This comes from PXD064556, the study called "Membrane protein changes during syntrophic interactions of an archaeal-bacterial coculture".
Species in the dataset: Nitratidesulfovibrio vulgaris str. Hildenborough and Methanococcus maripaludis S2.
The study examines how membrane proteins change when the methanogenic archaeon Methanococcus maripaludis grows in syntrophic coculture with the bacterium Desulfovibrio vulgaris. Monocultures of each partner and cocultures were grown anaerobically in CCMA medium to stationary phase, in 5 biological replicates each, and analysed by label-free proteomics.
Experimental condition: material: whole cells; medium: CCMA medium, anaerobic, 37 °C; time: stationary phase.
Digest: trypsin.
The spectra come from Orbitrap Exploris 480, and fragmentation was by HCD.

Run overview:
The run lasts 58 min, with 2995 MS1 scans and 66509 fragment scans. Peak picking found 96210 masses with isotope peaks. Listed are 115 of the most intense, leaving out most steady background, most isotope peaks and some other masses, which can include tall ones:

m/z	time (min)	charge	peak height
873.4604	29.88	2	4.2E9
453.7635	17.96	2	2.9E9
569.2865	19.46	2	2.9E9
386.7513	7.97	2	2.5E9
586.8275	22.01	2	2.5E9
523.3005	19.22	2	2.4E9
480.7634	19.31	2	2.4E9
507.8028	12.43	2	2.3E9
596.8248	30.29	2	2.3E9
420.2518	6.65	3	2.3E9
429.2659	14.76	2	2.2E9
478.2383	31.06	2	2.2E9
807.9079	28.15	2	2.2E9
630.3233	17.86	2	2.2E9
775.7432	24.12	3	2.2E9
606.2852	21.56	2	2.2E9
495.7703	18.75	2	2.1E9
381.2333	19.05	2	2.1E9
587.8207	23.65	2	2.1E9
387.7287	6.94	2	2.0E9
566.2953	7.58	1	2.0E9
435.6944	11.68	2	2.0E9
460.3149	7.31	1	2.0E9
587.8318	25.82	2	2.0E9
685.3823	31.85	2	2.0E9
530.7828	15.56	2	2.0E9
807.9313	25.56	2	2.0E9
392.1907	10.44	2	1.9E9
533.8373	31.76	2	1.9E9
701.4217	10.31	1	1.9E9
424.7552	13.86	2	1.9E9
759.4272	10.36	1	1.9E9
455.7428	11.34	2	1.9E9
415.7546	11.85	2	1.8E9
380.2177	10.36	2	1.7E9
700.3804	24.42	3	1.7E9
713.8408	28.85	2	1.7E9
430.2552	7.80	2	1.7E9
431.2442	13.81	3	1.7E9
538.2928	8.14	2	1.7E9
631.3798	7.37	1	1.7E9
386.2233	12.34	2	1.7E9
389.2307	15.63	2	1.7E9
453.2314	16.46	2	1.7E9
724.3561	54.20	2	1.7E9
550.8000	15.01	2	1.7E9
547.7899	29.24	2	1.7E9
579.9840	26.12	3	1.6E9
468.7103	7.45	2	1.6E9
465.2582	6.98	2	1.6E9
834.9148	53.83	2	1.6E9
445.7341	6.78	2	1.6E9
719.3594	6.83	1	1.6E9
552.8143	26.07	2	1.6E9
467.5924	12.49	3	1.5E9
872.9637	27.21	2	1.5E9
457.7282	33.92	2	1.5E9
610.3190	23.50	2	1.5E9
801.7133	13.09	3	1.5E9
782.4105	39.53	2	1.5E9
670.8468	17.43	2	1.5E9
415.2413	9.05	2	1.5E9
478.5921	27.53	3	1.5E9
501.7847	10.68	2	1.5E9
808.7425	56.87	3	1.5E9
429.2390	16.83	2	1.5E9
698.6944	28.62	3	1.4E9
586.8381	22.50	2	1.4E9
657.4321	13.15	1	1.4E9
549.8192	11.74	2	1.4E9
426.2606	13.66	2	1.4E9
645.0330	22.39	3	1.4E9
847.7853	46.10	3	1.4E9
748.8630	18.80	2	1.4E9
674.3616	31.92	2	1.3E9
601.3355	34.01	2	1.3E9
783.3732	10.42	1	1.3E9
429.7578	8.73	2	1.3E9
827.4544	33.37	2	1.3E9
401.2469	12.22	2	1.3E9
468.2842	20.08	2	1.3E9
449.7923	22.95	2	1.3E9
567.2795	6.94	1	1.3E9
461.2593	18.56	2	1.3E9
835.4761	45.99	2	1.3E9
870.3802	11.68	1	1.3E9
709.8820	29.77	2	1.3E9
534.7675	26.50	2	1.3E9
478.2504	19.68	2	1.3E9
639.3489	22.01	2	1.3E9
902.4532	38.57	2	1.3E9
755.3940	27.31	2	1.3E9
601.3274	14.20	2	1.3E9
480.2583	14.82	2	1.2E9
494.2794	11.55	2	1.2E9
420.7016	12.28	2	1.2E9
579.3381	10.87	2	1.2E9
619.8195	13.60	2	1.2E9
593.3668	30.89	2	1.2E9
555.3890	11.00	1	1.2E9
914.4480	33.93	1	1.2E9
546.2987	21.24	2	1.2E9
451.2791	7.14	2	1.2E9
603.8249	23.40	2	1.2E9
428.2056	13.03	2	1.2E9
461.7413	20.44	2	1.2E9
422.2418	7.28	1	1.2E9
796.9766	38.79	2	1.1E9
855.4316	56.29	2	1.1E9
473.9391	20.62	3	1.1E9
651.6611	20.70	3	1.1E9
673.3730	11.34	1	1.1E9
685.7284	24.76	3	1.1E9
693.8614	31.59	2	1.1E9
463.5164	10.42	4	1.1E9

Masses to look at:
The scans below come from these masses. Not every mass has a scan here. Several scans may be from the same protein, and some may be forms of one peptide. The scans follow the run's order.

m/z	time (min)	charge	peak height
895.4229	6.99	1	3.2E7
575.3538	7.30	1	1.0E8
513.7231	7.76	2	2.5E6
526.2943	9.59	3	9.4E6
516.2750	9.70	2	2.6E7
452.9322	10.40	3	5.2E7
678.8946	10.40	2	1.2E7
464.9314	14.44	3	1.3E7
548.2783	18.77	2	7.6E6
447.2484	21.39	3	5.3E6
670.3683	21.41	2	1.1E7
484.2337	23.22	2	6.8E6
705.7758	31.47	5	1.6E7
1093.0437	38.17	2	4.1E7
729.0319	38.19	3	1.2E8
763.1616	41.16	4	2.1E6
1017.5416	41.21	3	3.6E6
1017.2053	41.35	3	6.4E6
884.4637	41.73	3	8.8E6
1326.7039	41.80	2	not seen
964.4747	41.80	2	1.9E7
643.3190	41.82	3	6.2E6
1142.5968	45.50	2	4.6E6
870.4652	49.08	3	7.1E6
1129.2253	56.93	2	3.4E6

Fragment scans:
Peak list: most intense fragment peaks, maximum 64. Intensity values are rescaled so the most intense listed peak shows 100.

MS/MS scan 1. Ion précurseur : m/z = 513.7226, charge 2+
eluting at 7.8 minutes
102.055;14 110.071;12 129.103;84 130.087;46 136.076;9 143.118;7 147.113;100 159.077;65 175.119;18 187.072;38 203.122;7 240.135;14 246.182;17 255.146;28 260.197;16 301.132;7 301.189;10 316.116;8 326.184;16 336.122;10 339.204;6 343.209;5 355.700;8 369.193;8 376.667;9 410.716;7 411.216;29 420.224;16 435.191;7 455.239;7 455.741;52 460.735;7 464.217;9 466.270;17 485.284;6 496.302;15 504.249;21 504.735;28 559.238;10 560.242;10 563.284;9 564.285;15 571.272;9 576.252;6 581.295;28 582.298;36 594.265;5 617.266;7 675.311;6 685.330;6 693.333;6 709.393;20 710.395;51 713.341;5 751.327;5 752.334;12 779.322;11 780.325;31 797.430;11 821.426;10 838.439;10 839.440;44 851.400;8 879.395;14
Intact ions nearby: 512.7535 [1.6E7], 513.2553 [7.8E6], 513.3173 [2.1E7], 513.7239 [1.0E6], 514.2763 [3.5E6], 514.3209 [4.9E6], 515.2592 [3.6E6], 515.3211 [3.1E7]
Peak assignments: no ion series assigned
Peptide call: no peptide assigned

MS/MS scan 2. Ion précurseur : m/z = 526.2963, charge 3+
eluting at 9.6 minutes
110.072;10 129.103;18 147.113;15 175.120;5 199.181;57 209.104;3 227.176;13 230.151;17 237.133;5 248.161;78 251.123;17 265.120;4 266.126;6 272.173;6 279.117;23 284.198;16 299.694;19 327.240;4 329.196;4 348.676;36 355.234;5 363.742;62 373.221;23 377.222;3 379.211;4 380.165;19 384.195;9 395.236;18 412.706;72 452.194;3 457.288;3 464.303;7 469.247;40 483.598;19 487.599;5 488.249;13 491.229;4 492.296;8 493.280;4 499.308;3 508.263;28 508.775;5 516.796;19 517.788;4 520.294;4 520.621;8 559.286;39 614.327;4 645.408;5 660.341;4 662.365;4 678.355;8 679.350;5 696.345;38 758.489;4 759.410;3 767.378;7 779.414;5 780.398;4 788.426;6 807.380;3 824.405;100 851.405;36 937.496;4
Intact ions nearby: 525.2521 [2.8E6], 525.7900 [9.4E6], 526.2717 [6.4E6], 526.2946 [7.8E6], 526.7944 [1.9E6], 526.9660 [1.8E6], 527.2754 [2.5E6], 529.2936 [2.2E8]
Peak assignments: {"363.742": "y6++", "851.405": "b7", "129.103": "y1-H2O", "147.113": "y1", "110.072": "imm H", "520.621": "parent-NH3+++", "355.234": "y6-NH3++", "237.133": "b2", "520.294": "parent-H2O+++", "662.365": "y11-NH3++", "614.327": "y10++", "499.308": "y8++", "457.288": "y4"}
Peptide call: VHLDDRDIRPGRK
Match confidence: 98%
Not ruled out: none
Protein: Proline--tRNA ligase (proS, Q6LZD3, Methanococcus maripaludis)
Probably mixed in: LIGAHADTPR (2+), giving y1 175.120, b2 227.176, y2 272.173, b3 284.198, y3 373.221, y4 488.249, b5 492.296, y5 559.286, b7 678.355, y6 696.345, y7 767.378, y8 824.405

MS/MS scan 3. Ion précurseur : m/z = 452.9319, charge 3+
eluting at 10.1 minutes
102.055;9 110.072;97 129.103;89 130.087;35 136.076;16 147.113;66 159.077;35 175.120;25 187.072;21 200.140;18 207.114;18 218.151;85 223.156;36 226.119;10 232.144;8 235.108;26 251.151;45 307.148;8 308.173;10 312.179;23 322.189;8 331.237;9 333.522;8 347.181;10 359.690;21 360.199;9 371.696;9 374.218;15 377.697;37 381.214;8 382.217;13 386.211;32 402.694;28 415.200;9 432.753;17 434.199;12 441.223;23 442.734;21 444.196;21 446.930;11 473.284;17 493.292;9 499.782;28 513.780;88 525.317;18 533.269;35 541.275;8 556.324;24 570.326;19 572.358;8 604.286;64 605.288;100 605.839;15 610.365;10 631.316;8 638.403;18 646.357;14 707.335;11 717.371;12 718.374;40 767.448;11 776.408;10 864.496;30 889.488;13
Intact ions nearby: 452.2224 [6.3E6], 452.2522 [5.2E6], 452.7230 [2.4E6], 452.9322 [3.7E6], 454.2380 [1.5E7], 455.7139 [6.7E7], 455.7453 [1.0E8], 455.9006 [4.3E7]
Peak assignments: {"110.072": "imm H", "129.103": "y1-H2O", "513.780": "b9++", "218.151": "y2", "147.113": "y1", "251.151": "b2", "223.156": "a2", "130.087": "y1-NH3", "864.496": "y8", "570.326": "b10++", "200.140": "y2-H2O", "638.403": "y6", "525.317": "y5", "432.753": "y8++", "605.839": "b11++", "889.488": "b8", "767.448": "y7", "446.930": "parent-H2O+++", "308.173": "int. IGH", "347.181": "b3-H2O", "610.365": "y11++", "493.292": "b4", "360.199": "b6++", "102.055": "imm E", "331.237": "y3", "322.189": "int. HLA"}
Peptide call: HLNKPEIGHLAK
Match confidence: 99%
Not ruled out: none
Protein: Large ribosomal subunit protein uL3 (rplC, Q72CI0, Nitratidesulfovibrio vulgaris)

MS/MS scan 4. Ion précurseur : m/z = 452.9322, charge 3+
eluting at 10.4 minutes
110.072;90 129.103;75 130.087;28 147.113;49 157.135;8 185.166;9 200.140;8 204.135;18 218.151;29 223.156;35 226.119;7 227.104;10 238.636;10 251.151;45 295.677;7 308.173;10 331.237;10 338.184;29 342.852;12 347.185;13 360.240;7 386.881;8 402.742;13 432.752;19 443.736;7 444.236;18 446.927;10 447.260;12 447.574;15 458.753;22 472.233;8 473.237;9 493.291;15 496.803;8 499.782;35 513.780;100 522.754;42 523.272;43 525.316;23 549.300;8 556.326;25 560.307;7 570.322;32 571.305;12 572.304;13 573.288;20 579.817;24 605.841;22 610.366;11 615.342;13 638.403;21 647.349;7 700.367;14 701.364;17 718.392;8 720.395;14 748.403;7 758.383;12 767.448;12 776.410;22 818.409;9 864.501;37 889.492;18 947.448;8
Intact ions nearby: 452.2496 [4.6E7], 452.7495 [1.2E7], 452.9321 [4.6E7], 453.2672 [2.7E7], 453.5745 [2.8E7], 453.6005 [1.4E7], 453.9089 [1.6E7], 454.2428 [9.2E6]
Same precursor as scan 3 and at about the same time. The peaks in common include scan 3's y2, y3, y5, y6, y7, y8, y8++ and y11++.
Peak assignments: {"513.780": "b9++", "110.072": "imm H", "129.103": "y1-H2O", "147.113": "y1", "251.151": "b2", "864.501": "y8", "223.156": "a2", "570.322": "b10++", "218.151": "y2", "130.087": "y1-NH3", "525.316": "y5", "605.841": "b11++", "638.403": "y6", "432.752": "y8++", "889.492": "b8", "493.291": "b4", "347.185": "b3-H2O", "767.448": "y7", "447.260": "parent-NH3+++", "610.366": "y11++", "308.173": "int. IGH", "331.237": "y3", "238.636": "b4-NH3++", "446.927": "parent-H2O+++", "227.104": "int. PE", "496.803": "y9++", "200.140": "y2-H2O", "295.677": "b5++"}
Peptide call: HLNKPEIGHLAK
Match confidence: 99%
Not ruled out: none
Protein: Large ribosomal subunit protein uL3 (rplC, Q72CI0, Nitratidesulfovibrio vulgaris)

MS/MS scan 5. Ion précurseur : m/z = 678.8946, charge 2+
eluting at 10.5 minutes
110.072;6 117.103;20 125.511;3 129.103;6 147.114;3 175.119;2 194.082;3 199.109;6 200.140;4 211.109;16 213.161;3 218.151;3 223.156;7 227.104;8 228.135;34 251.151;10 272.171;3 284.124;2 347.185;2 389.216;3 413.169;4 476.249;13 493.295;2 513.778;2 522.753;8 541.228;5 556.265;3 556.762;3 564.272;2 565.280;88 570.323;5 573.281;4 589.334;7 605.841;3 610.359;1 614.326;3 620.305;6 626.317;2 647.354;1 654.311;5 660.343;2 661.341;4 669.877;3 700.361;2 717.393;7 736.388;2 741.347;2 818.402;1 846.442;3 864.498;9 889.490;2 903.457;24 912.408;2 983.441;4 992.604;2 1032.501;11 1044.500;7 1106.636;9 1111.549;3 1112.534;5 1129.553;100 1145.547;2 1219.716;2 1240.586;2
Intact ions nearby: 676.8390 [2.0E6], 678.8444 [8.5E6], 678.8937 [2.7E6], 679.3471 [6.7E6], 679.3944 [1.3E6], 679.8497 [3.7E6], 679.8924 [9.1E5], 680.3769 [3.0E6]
Same neutral mass as scan 4, at another charge and at about the same time. Recurring here: scan 4's b8, b9++, b10++, b11++, y1, y2, y8 and y11++.
Peak assignments: {"251.151": "b2", "1106.636": "y10", "864.498": "y8", "223.156": "a2", "110.072": "imm H", "129.103": "y1-H2O", "570.323": "b10++", "200.140": "y2-H2O", "147.114": "y1", "605.841": "b11++", "218.151": "y2", "493.295": "b4", "992.604": "y9", "347.185": "b3-H2O", "513.778": "b9++", "1219.716": "y11", "889.490": "b8", "610.359": "y11++"}
Peptide call: HLNKPEIGHLAK
Match confidence: 90%
Not ruled out: none
Protein: Large ribosomal subunit protein uL3 (rplC, Q72CI0, Nitratidesulfovibrio vulgaris)

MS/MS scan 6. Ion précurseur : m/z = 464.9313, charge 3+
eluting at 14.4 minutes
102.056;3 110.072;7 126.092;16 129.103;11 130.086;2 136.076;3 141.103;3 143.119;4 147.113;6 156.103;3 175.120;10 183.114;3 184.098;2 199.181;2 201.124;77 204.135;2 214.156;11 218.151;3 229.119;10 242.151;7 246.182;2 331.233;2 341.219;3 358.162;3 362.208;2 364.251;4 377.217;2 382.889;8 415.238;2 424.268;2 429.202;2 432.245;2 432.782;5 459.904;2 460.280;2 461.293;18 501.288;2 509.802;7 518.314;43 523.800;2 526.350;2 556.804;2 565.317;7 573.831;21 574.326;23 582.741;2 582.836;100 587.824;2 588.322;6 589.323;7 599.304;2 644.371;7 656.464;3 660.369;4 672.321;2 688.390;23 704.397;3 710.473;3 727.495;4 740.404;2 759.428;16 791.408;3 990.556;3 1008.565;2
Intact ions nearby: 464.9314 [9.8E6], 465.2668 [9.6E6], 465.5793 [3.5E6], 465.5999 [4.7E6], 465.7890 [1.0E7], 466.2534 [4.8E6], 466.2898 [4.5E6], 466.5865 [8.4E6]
Peak assignments: {"582.836": "y10++", "201.124": "a2", "518.314": "y9++", "574.326": "y10-NH3++", "573.831": "y10-H2O++", "461.293": "y8++", "229.119": "b2", "175.120": "y1", "110.072": "imm H", "509.802": "y9-NH3++", "432.782": "y7++", "364.251": "y6++", "727.495": "y6", "102.056": "imm E", "710.473": "y6-NH3", "358.162": "b3", "656.464": "y5", "424.268": "y7-NH3++", "526.350": "y4-NH3"}
Peptide call: DIENGHALIVRR
Match confidence: 99%
Not ruled out: none
Protein: Proline--tRNA ligase (proS, Q6LZD3, Methanococcus maripaludis)

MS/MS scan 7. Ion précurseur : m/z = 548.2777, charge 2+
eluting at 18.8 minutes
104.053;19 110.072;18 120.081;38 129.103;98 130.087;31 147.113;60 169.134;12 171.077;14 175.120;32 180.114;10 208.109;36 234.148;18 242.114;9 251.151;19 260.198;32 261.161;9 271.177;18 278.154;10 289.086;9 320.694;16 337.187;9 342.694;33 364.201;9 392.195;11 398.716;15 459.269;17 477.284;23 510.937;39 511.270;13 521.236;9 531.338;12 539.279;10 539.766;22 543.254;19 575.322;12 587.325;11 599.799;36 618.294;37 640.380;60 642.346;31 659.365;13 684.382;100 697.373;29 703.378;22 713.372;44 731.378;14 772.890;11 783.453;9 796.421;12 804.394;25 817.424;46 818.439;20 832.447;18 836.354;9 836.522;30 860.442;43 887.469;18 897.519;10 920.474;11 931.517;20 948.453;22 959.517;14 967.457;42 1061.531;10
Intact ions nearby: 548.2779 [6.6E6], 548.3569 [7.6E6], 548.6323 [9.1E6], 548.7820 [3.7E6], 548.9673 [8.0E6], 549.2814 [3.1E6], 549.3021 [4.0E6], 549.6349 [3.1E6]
Peak assignments: {"129.103": "y1-H2O", "147.113": "y1", "967.457": "y7", "260.198": "y2", "130.087": "y1-NH3", "804.394": "y6", "539.766": "parent-NH3++", "575.322": "y4", "539.279": "parent-H2O++", "836.354": "b6", "521.236": "b4"}
Peptide call: KYNDWELK
Match confidence: 50%
Not ruled out: KYNDWEIK [50%]
Protein: Proline--tRNA ligase (proS, Q6LZD3, Methanococcus maripaludis)
Probably mixed in: RTAQGAGAFVPQAVGGR (3+), giving y1 175.120, y5 459.269, y6 587.325, y7 684.382, b8 713.372, y8 783.453, b9 860.442

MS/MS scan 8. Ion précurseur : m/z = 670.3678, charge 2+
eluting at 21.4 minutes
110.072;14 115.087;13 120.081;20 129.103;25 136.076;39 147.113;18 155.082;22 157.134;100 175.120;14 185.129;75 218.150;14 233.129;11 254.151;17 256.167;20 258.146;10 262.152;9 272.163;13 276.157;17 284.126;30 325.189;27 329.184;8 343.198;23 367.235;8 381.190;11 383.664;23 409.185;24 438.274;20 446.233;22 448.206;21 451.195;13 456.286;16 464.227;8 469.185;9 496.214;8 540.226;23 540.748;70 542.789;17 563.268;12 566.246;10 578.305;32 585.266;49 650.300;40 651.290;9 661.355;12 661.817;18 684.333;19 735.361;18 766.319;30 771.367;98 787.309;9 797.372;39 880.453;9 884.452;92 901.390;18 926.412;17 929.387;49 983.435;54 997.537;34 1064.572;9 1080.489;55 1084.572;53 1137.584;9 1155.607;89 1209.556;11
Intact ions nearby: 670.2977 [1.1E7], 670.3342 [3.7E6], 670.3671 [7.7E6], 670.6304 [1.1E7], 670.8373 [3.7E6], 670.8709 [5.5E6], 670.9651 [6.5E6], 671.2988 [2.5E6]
Peak assignments: {"157.134": "a2", "771.367": "y7", "884.452": "y8", "1155.607": "y11", "185.129": "b2", "1084.572": "y10", "585.266": "y5", "997.537": "y9", "578.305": "y11++", "325.189": "b4-H2O", "129.103": "y1-H2O", "343.198": "b4", "448.206": "y4", "256.167": "b3", "438.274": "b5-H2O", "684.333": "y6", "147.113": "y1", "542.789": "y10++", "276.157": "y2", "254.151": "int. IAS-H2O", "456.286": "b5", "110.072": "imm H", "272.163": "int. IAS", "381.190": "int. SVHG", "258.146": "y2-H2O", "1064.572": "b11"}
Peptide call: AIASLISVHGDEK
Match confidence: 99%
Not ruled out: none
Protein: Proline--tRNA ligase (proS, Q6LZD3, Methanococcus maripaludis)
Probably mixed in: AEAHMEPYPGEFSTDEAK (3+), giving y2 218.150, b4 409.185, b5 540.226, y5 563.268, y6 650.300, b7 766.319, y7 797.372, y8 926.412, b8 929.387, y9 983.435, y10 1080.489

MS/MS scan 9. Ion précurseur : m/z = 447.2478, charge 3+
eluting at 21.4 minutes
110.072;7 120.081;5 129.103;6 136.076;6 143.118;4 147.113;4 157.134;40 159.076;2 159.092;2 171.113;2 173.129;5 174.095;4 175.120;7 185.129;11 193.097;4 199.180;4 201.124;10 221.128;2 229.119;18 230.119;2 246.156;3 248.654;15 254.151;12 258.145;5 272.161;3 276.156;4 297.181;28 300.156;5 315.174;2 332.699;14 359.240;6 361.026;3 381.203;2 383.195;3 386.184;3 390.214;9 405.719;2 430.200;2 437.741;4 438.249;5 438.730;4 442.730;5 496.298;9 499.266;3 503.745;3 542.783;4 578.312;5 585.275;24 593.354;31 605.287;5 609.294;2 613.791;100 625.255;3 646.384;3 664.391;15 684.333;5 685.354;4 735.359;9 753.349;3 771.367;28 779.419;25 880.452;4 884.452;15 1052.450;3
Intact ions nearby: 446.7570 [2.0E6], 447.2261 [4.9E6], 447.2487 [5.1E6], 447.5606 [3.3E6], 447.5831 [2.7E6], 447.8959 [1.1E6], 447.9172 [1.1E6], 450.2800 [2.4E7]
Same neutral mass as scan 8, in a different charge state and at about the same time. Shared peaks include scan 8's b2, y1, y2, y6, y7, y8, y10++ and y11++.
Peak assignments: {"157.134": "a2", "771.367": "y7", "884.452": "y8", "254.151": "int. IAS-H2O", "185.129": "b2", "110.072": "imm H", "129.103": "y1-H2O", "442.730": "y8++", "258.145": "y2-H2O", "578.312": "y11++", "684.333": "y6", "542.783": "y10++", "147.113": "y1", "276.156": "y2", "272.161": "int. IAS", "499.266": "y9++", "753.349": "y7-H2O", "386.184": "y7++", "430.200": "y4-H2O"}
Peptide call: AIASLISVHGDEK
Match confidence: 99%
Not ruled out: none
Protein: Proline--tRNA ligase (proS, Q6LZD3, Methanococcus maripaludis)

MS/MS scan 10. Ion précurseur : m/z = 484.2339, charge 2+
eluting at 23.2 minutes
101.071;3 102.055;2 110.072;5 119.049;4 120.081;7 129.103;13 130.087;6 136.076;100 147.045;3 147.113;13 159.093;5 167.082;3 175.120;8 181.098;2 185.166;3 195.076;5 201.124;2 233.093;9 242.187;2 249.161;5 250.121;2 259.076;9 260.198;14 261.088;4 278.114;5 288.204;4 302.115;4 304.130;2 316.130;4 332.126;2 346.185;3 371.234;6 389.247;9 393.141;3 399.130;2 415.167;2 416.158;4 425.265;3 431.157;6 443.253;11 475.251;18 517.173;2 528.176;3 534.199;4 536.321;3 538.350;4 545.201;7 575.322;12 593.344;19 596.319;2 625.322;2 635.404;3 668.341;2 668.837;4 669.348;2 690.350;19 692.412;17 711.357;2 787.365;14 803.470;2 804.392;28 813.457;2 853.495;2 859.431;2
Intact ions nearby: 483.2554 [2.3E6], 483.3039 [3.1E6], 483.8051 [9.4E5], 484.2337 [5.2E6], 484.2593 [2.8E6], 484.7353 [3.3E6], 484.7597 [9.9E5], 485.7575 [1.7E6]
Peak assignments: {"136.076": "imm Y", "804.392": "y6", "690.350": "y5", "787.365": "y6-NH3", "260.198": "y2", "129.103": "y1-H2O", "147.113": "y1", "575.322": "y4", "545.201": "int. NDWE", "371.234": "y3-H2O", "130.087": "y1-NH3", "431.157": "int. DWE", "159.093": "imm W", "278.114": "b2", "261.088": "b2-NH3", "416.158": "int. NDW", "302.115": "int. DW", "316.130": "int. WE", "393.141": "b3", "250.121": "a2", "102.055": "imm E", "242.187": "y2-H2O"}
Peptide call: YNDWELK
Match confidence: 50%
Not ruled out: YNDWEIK [50%]
Protein: Proline--tRNA ligase (proS, Q6LZD3, Methanococcus maripaludis)

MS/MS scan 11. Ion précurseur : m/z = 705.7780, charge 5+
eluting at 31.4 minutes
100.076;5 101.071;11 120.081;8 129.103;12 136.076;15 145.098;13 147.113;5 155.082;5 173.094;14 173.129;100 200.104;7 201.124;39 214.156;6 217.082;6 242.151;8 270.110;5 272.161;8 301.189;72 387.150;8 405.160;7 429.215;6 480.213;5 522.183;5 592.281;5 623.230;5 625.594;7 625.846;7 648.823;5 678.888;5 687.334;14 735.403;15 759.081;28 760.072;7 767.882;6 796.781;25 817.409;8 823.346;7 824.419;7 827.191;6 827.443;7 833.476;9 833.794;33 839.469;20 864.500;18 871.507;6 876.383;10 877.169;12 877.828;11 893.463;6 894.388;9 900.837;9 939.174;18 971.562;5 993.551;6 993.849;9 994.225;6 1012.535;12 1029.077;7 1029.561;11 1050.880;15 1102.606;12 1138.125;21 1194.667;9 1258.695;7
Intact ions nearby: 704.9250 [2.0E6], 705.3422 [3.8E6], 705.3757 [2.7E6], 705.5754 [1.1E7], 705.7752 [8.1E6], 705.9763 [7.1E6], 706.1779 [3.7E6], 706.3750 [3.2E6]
Peak assignments: {"173.129": "a2", "201.124": "b2", "759.081": "y20+++", "796.781": "y21+++", "1138.125": "y20++", "839.469": "y22+++", "939.174": "y25+++", "864.500": "y8", "1050.880": "y28+++", "735.403": "y19+++", "136.076": "imm Y", "173.094": "int. AT", "145.098": "int. AT-CO", "877.169": "y23+++", "1012.535": "y27+++", "1102.606": "y19++", "129.103": "y1-H2O", "101.071": "imm Q", "876.383": "b9-H2O", "894.388": "b9", "900.837": "y24+++", "1194.667": "y21++", "242.151": "int. IQ", "272.161": "b3", "120.081": "imm F", "1258.695": "y22++", "823.346": "b8", "1029.077": "y18++", "993.551": "y26+++", "217.082": "int. TD", "214.156": "int. IQ-CO", "871.507": "y15++", "147.113": "y1", "971.562": "y17++", "678.888": "y12++", "155.082": "int. AT-H2O"}
Peptide call: TVATDGYDAIQIAFDEAKEKHLNKPEIGHLAK via the M+2 peak
Match confidence: 99%
Not ruled out: none
Protein: Large ribosomal subunit protein uL3 (rplC, Q72CI0, Nitratidesulfovibrio vulgaris)

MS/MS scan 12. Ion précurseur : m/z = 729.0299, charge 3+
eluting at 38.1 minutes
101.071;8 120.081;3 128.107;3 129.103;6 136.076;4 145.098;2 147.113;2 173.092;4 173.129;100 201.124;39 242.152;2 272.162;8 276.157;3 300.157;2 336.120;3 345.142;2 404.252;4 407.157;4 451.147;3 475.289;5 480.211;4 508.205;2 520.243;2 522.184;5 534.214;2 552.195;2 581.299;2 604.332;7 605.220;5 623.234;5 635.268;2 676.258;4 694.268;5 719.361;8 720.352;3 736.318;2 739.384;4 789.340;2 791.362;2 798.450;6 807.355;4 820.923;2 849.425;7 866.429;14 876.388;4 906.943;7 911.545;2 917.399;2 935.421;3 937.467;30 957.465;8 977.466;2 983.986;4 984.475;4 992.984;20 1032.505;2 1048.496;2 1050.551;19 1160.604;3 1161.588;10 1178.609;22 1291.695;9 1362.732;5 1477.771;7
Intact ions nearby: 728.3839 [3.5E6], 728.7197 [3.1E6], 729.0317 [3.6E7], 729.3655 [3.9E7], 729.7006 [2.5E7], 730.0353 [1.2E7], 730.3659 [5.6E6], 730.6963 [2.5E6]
Peak assignments: {"173.129": "a2", "201.124": "b2", "937.467": "y8", "1178.609": "y10", "992.984": "y18++", "1050.551": "y9", "866.429": "y7", "1161.588": "y10-NH3", "1291.695": "y11", "101.071": "imm Q", "957.465": "y17++", "719.361": "y6", "272.162": "b3", "906.943": "y16++", "849.425": "y15++", "604.332": "y5", "1477.771": "y13", "129.103": "y1-H2O", "1362.732": "y12", "475.289": "y4", "407.157": "int. GYDA", "984.475": "y18-NH3++", "739.384": "y13++", "983.986": "y18-H2O++", "136.076": "imm Y", "173.092": "int. AT", "404.252": "y3", "336.120": "int. DGY", "1160.604": "y10-H2O", "120.081": "imm F", "451.147": "int. DGYD", "276.157": "y2", "345.142": "int. ATDG", "145.098": "int. AT-CO", "581.299": "y10-NH3++", "820.923": "y14++", "300.157": "int. DAI", "147.113": "y1", "242.152": "int. IQ"}
Peptide call: TVATDGYDAIQIAFDEAKEK
Match confidence: 99%
Not ruled out: none
Protein: Large ribosomal subunit protein uL3 (rplC, Q72CI0, Nitratidesulfovibrio vulgaris)

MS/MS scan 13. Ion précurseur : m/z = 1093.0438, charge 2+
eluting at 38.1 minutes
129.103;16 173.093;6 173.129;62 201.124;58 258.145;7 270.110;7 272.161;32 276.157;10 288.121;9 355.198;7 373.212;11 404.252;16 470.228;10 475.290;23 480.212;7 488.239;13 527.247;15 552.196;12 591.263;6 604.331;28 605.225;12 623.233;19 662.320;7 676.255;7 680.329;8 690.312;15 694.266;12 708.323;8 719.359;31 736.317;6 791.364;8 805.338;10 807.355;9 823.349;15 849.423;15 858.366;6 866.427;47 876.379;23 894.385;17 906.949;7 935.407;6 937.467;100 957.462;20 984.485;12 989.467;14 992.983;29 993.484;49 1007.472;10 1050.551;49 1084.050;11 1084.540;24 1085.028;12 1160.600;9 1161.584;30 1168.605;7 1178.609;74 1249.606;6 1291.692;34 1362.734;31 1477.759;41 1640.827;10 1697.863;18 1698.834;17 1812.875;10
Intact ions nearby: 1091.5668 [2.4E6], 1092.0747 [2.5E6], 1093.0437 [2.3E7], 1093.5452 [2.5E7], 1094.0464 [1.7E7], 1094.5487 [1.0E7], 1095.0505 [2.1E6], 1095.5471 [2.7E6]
The same neutral mass as scan 12, at another charge and at about the same time. Shared peaks include scan 12's y10, y11, y12, y13, y15++, y16++, y17++ and y18++.
Peak assignments: {"937.467": "y8", "1178.609": "y10", "173.129": "a2", "201.124": "b2", "993.484": "y18++ isotope", "1050.551": "y9", "866.427": "y7", "1477.759": "y13", "1291.692": "y11", "272.161": "b3", "1362.734": "y12", "719.359": "y6", "1161.584": "y10-NH3", "992.983": "y18++", "604.331": "y5", "1084.540": "parent-NH3++", "876.379": "b9-H2O", "475.290": "y4", "957.462": "y17++", "1697.863": "y15", "894.385": "b9", "404.252": "y3", "129.103": "y1-H2O", "823.349": "b8", "690.312": "b7-H2O", "849.423": "y15++", "527.247": "b6-H2O", "989.467": "b10-H2O", "488.239": "b5", "373.212": "b4", "276.157": "y2", "1007.472": "b10", "1640.827": "y14", "1812.875": "y16", "805.338": "b8-H2O", "470.228": "b5-H2O", "1160.600": "y10-H2O", "288.121": "int. ATD", "708.323": "b7", "680.329": "a7", "270.110": "int. ATD-H2O", "355.198": "b4-H2O", "906.949": "y16++", "258.145": "y2-H2O", "173.093": "int. AT"}
Peptide call: TVATDGYDAIQIAFDEAKEK
Match confidence: 99%
Not ruled out: none
Protein: Large ribosomal subunit protein uL3 (rplC, Q72CI0, Nitratidesulfovibrio vulgaris)

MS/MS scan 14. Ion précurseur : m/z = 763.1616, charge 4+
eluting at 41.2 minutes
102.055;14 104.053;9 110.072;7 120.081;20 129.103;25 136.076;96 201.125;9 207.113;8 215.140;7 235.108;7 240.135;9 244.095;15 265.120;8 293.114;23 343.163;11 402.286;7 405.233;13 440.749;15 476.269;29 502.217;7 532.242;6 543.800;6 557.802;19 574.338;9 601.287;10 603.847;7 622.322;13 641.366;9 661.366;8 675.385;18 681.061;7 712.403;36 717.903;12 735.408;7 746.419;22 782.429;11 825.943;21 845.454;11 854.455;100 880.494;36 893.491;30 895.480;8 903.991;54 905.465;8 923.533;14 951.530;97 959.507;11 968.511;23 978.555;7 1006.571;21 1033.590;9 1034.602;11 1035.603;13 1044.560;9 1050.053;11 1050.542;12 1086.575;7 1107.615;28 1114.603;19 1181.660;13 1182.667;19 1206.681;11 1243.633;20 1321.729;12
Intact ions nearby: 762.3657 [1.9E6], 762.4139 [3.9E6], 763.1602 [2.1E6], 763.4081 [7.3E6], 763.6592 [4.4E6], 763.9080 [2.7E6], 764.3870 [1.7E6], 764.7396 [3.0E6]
Peak assignments: {"854.455": "y16++", "951.530": "b9", "136.076": "imm Y", "903.991": "y17++", "712.403": "b6", "880.494": "b8", "893.491": "y8", "476.269": "b9++", "1107.615": "y10", "129.103": "y1-H2O", "968.511": "y18++", "293.114": "int. YE", "746.419": "y7", "1006.571": "y9", "825.943": "y15++", "120.081": "imm F", "1243.633": "b11", "1114.603": "b10", "557.802": "b10++", "675.385": "y6", "440.749": "b8++", "923.533": "a9", "102.055": "a1", "622.322": "b11++", "405.233": "b7++", "1321.729": "y12", "717.903": "y13++", "782.429": "y14++", "1050.053": "y19++", "959.507": "y18-H2O++", "1206.681": "y11", "845.454": "y16-H2O++", "574.338": "y5", "641.366": "b5", "240.135": "int. APA", "201.125": "int. VT", "265.120": "int. YE-CO", "661.366": "y12++", "207.113": "int. AY-CO", "895.480": "y17-NH3++", "235.108": "int. AY", "402.286": "y3", "215.140": "a2", "603.847": "y11++", "532.242": "int. PAAYE"}
Peptide call: EIRLEAPAAYEVGSELDVTLFATGDRVK
Match confidence: 90%
Not ruled out: none
Protein: Large ribosomal subunit protein uL3 (rplC, Q72CI0, Nitratidesulfovibrio vulgaris)

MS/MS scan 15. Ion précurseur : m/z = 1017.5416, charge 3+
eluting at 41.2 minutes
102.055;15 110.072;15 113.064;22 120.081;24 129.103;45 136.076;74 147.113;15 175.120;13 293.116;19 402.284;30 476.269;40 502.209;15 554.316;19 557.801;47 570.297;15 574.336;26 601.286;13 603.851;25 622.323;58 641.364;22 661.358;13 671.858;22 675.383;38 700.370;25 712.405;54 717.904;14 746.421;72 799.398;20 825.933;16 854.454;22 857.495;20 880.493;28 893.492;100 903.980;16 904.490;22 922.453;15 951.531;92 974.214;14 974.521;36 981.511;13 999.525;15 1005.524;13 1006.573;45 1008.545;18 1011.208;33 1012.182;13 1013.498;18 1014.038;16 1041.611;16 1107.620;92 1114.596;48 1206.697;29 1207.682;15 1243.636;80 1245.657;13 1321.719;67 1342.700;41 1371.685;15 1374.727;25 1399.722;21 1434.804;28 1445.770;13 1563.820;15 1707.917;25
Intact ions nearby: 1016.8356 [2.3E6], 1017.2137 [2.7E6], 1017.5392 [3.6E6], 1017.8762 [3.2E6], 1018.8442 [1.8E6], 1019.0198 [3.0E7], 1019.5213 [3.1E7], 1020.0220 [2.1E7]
Peak assignments: {"893.492": "y8", "951.531": "b9", "1107.620": "y10", "1243.636": "b11", "136.076": "imm Y", "746.421": "y7", "1321.719": "y12", "622.323": "b11++", "712.405": "b6", "1114.596": "b10", "557.801": "b10++", "1006.573": "y9", "129.103": "y1-H2O", "1342.700": "b12", "476.269": "b9++", "675.383": "y6", "1011.208": "parent-H2O+++", "402.284": "y3", "1206.697": "y11", "1434.804": "y13", "880.493": "b8", "574.336": "y5", "1707.917": "y16", "700.370": "b13++", "603.851": "y11++", "120.081": "imm F", "904.490": "y17++ isotope", "854.454": "y16++", "671.858": "b12++", "641.364": "b5", "1399.722": "b13", "799.398": "b15-H2O++", "293.116": "int. YE", "554.316": "y10++", "825.933": "y15++", "903.980": "y17++", "147.113": "y1", "922.453": "b17++", "102.055": "a1", "717.904": "y13++", "661.358": "y12++"}
Peptide call: EIRLEAPAAYEVGSELDVTLFATGDRVK via the M+1 peak
Match confidence: 99%
Not ruled out: none
Protein: Large ribosomal subunit protein uL3 (rplC, Q72CI0, Nitratidesulfovibrio vulgaris)

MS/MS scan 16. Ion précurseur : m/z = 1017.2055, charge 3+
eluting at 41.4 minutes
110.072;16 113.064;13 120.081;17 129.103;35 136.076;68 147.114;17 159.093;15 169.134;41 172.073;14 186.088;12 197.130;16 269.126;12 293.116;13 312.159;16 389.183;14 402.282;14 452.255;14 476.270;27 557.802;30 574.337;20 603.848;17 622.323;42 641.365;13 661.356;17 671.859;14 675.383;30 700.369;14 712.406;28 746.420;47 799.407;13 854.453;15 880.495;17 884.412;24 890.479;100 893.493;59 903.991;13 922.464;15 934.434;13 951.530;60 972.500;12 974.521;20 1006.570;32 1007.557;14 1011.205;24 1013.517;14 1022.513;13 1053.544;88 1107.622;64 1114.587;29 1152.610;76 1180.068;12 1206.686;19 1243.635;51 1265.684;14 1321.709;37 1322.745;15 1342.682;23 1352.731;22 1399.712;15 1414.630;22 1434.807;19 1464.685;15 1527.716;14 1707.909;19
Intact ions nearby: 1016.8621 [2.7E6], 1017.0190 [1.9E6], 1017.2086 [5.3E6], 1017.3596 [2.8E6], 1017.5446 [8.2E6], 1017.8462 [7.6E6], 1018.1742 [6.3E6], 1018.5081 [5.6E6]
The same neutral mass as scan 14, at another charge and at about the same time. Shared peaks include that scan's y9, y10, y11, y11++, y12, y12++, y16++ and y17++.
Peak assignments: {"1152.610": "b21++", "136.076": "imm Y", "1107.622": "y10", "951.530": "b9", "893.493": "y8", "1243.635": "b11", "746.420": "y7", "622.323": "b11++", "1321.709": "y12", "129.103": "y1-H2O", "1006.570": "y9", "557.802": "b10++", "675.383": "y6", "1114.587": "b10", "712.406": "b6", "476.270": "b9++", "1011.205": "parent-H2O+++", "1342.682": "b12", "574.337": "y5", "1206.686": "y11", "1707.909": "y16", "1434.807": "y13", "603.848": "y11++", "661.356": "y12++", "120.081": "imm F", "147.114": "y1", "880.495": "b8", "922.464": "b17++", "854.453": "y16++", "1399.712": "b13", "671.859": "b12++", "700.369": "b13++", "1013.517": "b19-H2O++", "402.282": "y3", "1022.513": "b19++", "293.116": "int. YE", "799.407": "b15-H2O++", "903.991": "y17++", "641.365": "b5"}
Peptide call: EIRLEAPAAYEVGSELDVTLFATGDRVK
Match confidence: 98%
Not ruled out: none
Protein: Large ribosomal subunit protein uL3 (rplC, Q72CI0, Nitratidesulfovibrio vulgaris)

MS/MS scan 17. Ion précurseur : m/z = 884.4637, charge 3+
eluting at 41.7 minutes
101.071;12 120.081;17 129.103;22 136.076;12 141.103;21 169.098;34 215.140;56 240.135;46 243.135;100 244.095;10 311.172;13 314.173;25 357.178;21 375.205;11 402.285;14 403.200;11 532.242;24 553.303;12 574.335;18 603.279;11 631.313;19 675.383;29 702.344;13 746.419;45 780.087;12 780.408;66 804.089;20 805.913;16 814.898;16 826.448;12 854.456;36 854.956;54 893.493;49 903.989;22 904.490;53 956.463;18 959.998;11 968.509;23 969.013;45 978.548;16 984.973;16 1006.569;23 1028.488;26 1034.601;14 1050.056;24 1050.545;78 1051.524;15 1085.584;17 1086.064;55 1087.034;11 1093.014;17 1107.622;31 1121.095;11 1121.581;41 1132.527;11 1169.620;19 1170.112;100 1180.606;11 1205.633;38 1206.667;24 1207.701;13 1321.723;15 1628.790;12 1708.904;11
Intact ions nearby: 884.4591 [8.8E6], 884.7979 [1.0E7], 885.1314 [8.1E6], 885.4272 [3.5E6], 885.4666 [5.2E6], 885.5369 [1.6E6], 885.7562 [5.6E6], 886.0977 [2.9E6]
Compared with scan 16, this peptide measures about 398.23 Da lighter. The peaks in common include scan 16's y6, y7, y8, y9, y10, y12, y16++ and y17++. Moved by the same mass: scan 16's b5 to 243.135 (b2 here), b6 to 314.173 (b3 here), b9 to 553.303 (b6 here).
Peak assignments: {"243.135": "b2", "215.140": "a2", "854.956": "y16++ isotope", "893.493": "y8", "240.135": "int. APA", "746.419": "y7", "969.013": "y18++ isotope", "854.456": "y16++", "1107.622": "y10", "675.383": "y6", "314.173": "b3", "1050.056": "y19++", "532.242": "int. PAAYE", "968.509": "y18++", "1006.569": "y9", "903.989": "y17++", "129.103": "y1-H2O", "1169.620": "y22++", "631.313": "int. PAAYEV", "574.335": "y5", "120.081": "imm F", "1321.723": "y12", "402.285": "y3", "311.172": "int. APAA", "136.076": "imm Y", "553.303": "b6", "403.200": "int. PAAY", "959.998": "y18-NH3++"}
Peptide call: LEAPAAYEVGSELDVTLFATGDRVK
Match confidence: 99%
Not ruled out: none
Protein: Large ribosomal subunit protein uL3 (rplC, Q72CI0, Nitratidesulfovibrio vulgaris)

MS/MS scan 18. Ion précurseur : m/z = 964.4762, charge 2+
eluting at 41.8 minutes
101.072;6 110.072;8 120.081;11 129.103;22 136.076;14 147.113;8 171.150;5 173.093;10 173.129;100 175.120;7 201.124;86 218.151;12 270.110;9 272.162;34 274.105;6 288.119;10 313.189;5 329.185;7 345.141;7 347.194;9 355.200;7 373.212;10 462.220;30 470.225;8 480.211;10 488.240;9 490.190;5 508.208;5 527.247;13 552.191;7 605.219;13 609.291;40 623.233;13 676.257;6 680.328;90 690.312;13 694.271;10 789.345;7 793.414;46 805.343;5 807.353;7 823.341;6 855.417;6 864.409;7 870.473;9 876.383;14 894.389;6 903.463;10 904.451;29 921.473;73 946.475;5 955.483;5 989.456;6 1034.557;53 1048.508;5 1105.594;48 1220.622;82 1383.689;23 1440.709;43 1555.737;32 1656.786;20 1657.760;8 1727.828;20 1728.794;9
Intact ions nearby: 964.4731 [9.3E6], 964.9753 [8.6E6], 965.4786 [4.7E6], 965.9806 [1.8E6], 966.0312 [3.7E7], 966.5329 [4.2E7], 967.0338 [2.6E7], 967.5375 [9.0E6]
Compared with scan 12, this peptide measures about 257.13 Da lighter. The peaks in common include that scan's b2, b3 and y1. Shifted by that mass: that scan's y5 to 347.194 (y3 here), y6 to 462.220 (y4 here), y7 to 609.291 (y5 here), y8 to 680.328 (y6 here), y9 to 793.414 (y7 here).
Peak assignments: {"173.129": "a2", "680.328": "y6", "201.124": "b2", "1220.622": "y11", "921.473": "y8", "1034.557": "y9", "1105.594": "y10", "793.414": "y7", "1440.709": "y13", "609.291": "y5", "272.162": "b3", "1555.737": "y14", "462.220": "y4", "904.451": "y8-NH3", "1383.689": "y12", "129.103": "y1-H2O", "1656.786": "y15", "1727.828": "y16", "136.076": "imm Y", "876.383": "b9-H2O", "527.247": "b6-H2O", "690.312": "b7-H2O", "218.151": "y2", "120.081": "imm F", "288.119": "int. ATD", "173.093": "int. AT", "373.212": "b4", "903.463": "y8-H2O", "270.110": "int. ATD-H2O", "347.194": "y3", "488.240": "b5", "147.113": "y1", "470.225": "b5-H2O", "355.200": "b4-H2O", "345.141": "int. ATDG", "329.185": "y3-H2O", "864.409": "y16++", "894.389": "b9", "101.072": "imm Q", "989.456": "b10-H2O", "274.105": "int. TDG", "313.189": "int. AIQ", "805.343": "b8-H2O"}
Peptide call: TVATDGYDAIQIAFDEAK
Match confidence: 99%
Not ruled out: none
Protein: Large ribosomal subunit protein uL3 (rplC, Q72CI0, Nitratidesulfovibrio vulgaris)

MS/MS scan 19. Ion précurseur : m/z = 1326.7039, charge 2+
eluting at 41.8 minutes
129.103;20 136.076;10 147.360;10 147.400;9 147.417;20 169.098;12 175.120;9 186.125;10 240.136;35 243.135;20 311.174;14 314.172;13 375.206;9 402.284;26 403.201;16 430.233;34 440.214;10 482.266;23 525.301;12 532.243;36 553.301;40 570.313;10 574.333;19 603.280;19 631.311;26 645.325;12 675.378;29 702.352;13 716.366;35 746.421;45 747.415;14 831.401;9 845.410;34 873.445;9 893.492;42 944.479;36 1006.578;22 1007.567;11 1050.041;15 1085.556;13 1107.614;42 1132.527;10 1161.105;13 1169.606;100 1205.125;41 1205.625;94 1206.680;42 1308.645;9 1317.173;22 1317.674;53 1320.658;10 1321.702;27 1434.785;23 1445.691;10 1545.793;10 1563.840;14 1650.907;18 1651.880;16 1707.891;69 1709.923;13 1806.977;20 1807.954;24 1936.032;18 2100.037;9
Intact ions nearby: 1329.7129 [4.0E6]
Peak assignments: {"1169.606": "y22++", "1205.625": "y23++ isotope", "1707.891": "y16", "1317.674": "parent-NH3++", "746.421": "y7", "1206.680": "y11", "893.492": "y8", "1107.614": "y10", "1205.125": "y23++", "553.301": "b6", "532.243": "int. PAAYE", "944.479": "b9", "240.136": "int. APA", "716.366": "b7", "845.410": "b8", "675.378": "y6", "1321.702": "y12", "402.284": "y3", "631.311": "int. PAAYEV", "1434.785": "y13", "482.266": "b5", "1006.578": "y9", "1317.173": "parent-H2O++", "1806.977": "y17", "129.103": "y1-H2O", "243.135": "b2", "574.333": "y5", "1936.032": "y18", "403.201": "int. PAAY", "1050.041": "y19++", "311.174": "int. APAA", "1563.840": "y14", "314.172": "b3", "1085.556": "y20++", "1161.105": "y22-NH3++", "169.098": "int. AP", "1445.691": "b14", "136.076": "imm Y"}
Peptide call: LEAPAAYEVGSELDVTLFATGDRVK via the M+1 peak
Match confidence: 90%
Not ruled out: none
Protein: Large ribosomal subunit protein uL3 (rplC, Q72CI0, Nitratidesulfovibrio vulgaris)

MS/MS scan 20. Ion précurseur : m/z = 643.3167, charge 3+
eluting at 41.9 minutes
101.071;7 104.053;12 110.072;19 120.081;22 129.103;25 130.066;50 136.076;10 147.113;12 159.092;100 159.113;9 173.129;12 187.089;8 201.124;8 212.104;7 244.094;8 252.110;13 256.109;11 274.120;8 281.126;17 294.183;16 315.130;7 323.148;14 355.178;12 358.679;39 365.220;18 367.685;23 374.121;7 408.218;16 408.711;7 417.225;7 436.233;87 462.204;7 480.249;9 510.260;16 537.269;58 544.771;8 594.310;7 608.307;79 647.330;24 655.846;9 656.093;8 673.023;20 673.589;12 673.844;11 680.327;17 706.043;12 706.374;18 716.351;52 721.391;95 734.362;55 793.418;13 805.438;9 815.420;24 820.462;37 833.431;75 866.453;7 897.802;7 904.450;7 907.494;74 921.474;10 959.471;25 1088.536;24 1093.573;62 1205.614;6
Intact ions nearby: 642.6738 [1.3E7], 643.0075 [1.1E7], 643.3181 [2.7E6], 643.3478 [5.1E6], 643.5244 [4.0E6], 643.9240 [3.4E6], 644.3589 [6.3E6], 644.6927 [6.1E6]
The same neutral mass as scan 18, at another charge and at about the same time. The peaks in common include scan 18's b2, y1, y6, y7 and y8.
Peak assignments: {"129.103": "y1-H2O", "120.081": "imm F", "680.327": "y6", "793.418": "y7", "173.129": "a2", "147.113": "y1", "136.076": "imm Y", "921.474": "y8", "201.124": "b2", "904.450": "y8-NH3", "101.071": "imm Q"}
Peptide call: TVATDGYDAIQIAFDEAK
Match confidence: 90%
Not ruled out: none
Protein: Large ribosomal subunit protein uL3 (rplC, Q72CI0, Nitratidesulfovibrio vulgaris)
Probably mixed in: HNALPNSVWSVLAGDAFK (3+), giving b2 252.110, y2 294.183, b3 323.148, y3 365.220, b4 436.233, y4 480.249, y5 537.269, y6 608.307, b6 647.330, y7 721.391, b7 734.362, y8 820.462, b8 833.431, y9 907.494, y10 1093.573, b11 1205.614

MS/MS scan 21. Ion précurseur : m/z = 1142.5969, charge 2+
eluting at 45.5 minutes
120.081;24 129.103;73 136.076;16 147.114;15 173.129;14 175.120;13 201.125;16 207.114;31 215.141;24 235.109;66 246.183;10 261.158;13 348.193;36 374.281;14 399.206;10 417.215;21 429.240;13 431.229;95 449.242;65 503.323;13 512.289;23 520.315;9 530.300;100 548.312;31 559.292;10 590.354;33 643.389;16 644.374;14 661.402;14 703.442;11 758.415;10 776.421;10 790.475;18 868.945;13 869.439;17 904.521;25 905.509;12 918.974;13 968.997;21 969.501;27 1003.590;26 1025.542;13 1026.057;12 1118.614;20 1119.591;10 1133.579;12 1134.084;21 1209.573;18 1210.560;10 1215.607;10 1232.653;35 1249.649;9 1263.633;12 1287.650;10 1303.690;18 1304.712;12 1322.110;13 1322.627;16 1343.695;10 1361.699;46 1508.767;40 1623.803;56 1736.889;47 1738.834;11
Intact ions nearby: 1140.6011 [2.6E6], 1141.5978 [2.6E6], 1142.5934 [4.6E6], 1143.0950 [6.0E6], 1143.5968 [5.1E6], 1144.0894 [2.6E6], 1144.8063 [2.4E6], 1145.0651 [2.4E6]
Peak assignments: {"530.300": "b5-H2O", "431.229": "b4-H2O", "129.103": "y1-H2O", "235.109": "b2", "449.242": "b4", "1623.803": "y14", "1736.889": "y15", "1361.699": "y12", "1508.767": "y13", "348.193": "b3", "1232.653": "y11", "590.354": "y5", "207.114": "a2", "548.312": "b5", "969.501": "y17++ isotope", "1003.590": "y9", "904.521": "y8", "215.141": "int. IT", "120.081": "imm F", "1134.084": "parent-NH3++", "968.997": "y17++", "1118.614": "y10", "790.475": "y7", "643.389": "b6-H2O", "201.125": "int. TV", "147.114": "y1", "374.281": "y3", "173.129": "int. TV-CO", "661.402": "b6", "868.945": "y15++", "503.323": "y4", "1025.542": "y18++", "429.240": "int. TVLD", "1133.579": "parent-H2O++", "703.442": "y6", "776.421": "b7", "758.415": "b7-H2O", "1343.695": "y12-H2O", "246.183": "y2", "520.315": "a5"}
Peptide call: SFITVLDFENDVNSLSEKVK
Match confidence: 99%
Not ruled out: none
Protein: Proline--tRNA ligase (proS, Q6LZD3, Methanococcus maripaludis)

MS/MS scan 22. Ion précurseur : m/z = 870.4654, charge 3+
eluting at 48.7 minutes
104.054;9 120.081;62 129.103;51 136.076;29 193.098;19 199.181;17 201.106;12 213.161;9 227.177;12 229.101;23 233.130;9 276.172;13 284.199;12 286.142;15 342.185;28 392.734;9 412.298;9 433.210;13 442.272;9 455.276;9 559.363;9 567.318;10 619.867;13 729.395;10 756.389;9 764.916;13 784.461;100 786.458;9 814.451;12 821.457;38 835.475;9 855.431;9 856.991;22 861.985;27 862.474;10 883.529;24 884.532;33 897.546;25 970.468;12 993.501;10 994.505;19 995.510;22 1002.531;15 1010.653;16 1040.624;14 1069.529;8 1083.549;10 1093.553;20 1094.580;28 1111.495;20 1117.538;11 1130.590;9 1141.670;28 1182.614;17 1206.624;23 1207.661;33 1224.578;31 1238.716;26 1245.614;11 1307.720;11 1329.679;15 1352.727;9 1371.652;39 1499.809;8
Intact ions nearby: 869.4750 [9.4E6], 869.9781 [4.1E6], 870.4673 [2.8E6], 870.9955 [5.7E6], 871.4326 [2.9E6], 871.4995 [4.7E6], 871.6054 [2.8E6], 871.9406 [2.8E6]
Peak assignments: {"784.461": "y7", "120.081": "imm F", "129.103": "y1-H2O", "1371.652": "b12", "1224.578": "b11", "342.185": "int. PML", "1141.670": "y10", "1238.716": "y11", "897.546": "y8", "1111.495": "b10", "199.181": "a2", "619.867": "y11++", "227.177": "b2", "567.318": "int. PENLL", "104.054": "imm M", "392.734": "y7++"}
Peptide call: LLDETGHDETLFPMLIPENLLAK
Match confidence: 90%
Not ruled out: none
Protein: Proline--tRNA ligase (proS, Q6LZD3, Methanococcus maripaludis)

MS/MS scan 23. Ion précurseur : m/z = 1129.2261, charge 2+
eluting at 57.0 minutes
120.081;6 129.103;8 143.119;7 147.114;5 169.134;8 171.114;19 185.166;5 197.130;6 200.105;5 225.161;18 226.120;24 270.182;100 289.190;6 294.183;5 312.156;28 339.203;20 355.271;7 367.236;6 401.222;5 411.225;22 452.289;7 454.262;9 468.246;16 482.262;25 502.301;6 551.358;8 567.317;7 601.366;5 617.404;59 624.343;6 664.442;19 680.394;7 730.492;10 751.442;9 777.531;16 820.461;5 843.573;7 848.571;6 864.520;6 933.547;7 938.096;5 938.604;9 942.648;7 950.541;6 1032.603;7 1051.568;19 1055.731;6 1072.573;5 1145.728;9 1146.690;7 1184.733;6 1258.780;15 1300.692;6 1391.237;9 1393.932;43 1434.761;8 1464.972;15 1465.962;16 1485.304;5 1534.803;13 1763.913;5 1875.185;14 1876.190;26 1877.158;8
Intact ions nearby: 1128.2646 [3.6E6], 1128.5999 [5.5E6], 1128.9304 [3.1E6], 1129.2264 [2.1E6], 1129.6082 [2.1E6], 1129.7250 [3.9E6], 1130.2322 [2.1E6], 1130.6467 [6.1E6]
Peak assignments: {"270.182": "b3", "617.404": "y5", "1393.932": "y12", "312.156": "int. PVD", "1876.190": "y17 isotope", "482.262": "int. PVDVA", "411.225": "int. PVDV", "339.203": "int. PIQ", "171.114": "b2", "664.442": "int. PIQIVL", "1465.962": "y13 isotope", "1464.972": "y13", "1875.185": "y17", "730.492": "y6", "938.604": "y17++ isotope", "129.103": "y1-H2O", "551.358": "int. PIQIV", "143.119": "a2", "452.289": "int. PIQI", "843.573": "y7", "942.648": "y8", "1055.731": "y9", "864.520": "b9", "120.081": "imm F", "147.114": "y1", "294.183": "y2", "938.096": "y17++"}
Peptide call: GLVIPVDVAPIQIVLIPLLFK
Match confidence: 99%
Not ruled out: none
Protein: Proline--tRNA ligase (proS, Q6LZD3, Methanococcus maripaludis)

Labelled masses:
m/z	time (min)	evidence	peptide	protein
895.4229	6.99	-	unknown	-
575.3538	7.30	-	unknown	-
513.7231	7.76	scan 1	unknown	-
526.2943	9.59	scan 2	VHLDDRDIRPGRK	proS
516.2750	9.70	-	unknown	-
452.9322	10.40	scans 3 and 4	HLNKPEIGHLAK	rplC
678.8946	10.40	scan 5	HLNKPEIGHLAK	rplC
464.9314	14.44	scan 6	DIENGHALIVRR	proS
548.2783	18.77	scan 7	KYNDWELK (I or L uncertain)	proS
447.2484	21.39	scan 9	AIASLISVHGDEK	proS
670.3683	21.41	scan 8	AIASLISVHGDEK	proS
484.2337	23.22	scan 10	YNDWELK (I or L uncertain)	proS
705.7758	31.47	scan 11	TVATDGYDAIQIAFDEAKEKHLNKPEIGHLAK via the M+2 peak	rplC
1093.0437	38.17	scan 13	TVATDGYDAIQIAFDEAKEK	rplC
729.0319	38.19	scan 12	TVATDGYDAIQIAFDEAKEK	rplC
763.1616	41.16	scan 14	EIRLEAPAAYEVGSELDVTLFATGDRVK	rplC
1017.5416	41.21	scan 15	EIRLEAPAAYEVGSELDVTLFATGDRVK via the M+1 peak	rplC
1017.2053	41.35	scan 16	EIRLEAPAAYEVGSELDVTLFATGDRVK	rplC
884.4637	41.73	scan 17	LEAPAAYEVGSELDVTLFATGDRVK	rplC
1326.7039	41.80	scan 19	LEAPAAYEVGSELDVTLFATGDRVK via the M+1 peak	rplC
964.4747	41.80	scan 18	TVATDGYDAIQIAFDEAK	rplC
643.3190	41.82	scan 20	TVATDGYDAIQIAFDEAK	rplC
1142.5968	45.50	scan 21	SFITVLDFENDVNSLSEKVK	proS
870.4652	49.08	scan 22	LLDETGHDETLFPMLIPENLLAK	proS
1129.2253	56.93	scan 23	GLVIPVDVAPIQIVLIPLLFK	proS

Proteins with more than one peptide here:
- Scans 2, 6, 7, 8, 9, 10, 21, 22 and 23: 8 peptides of Proline--tRNA ligase (proS, Q6LZD3, Methanococcus maripaludis). These scans cover residues 47-69, 256-289, 312-331, 343-354 and 392-411 of its 460 residues.
- Scans 3, 4, 5, 11, 12, 13, 14, 15, 16, 17, 18, 19 and 20: 6 peptides of Large ribosomal subunit protein uL3 (rplC, Q72CI0, Nitratidesulfovibrio vulgaris). These scans cover residues 42-73 and 84-111 of its 209 residues.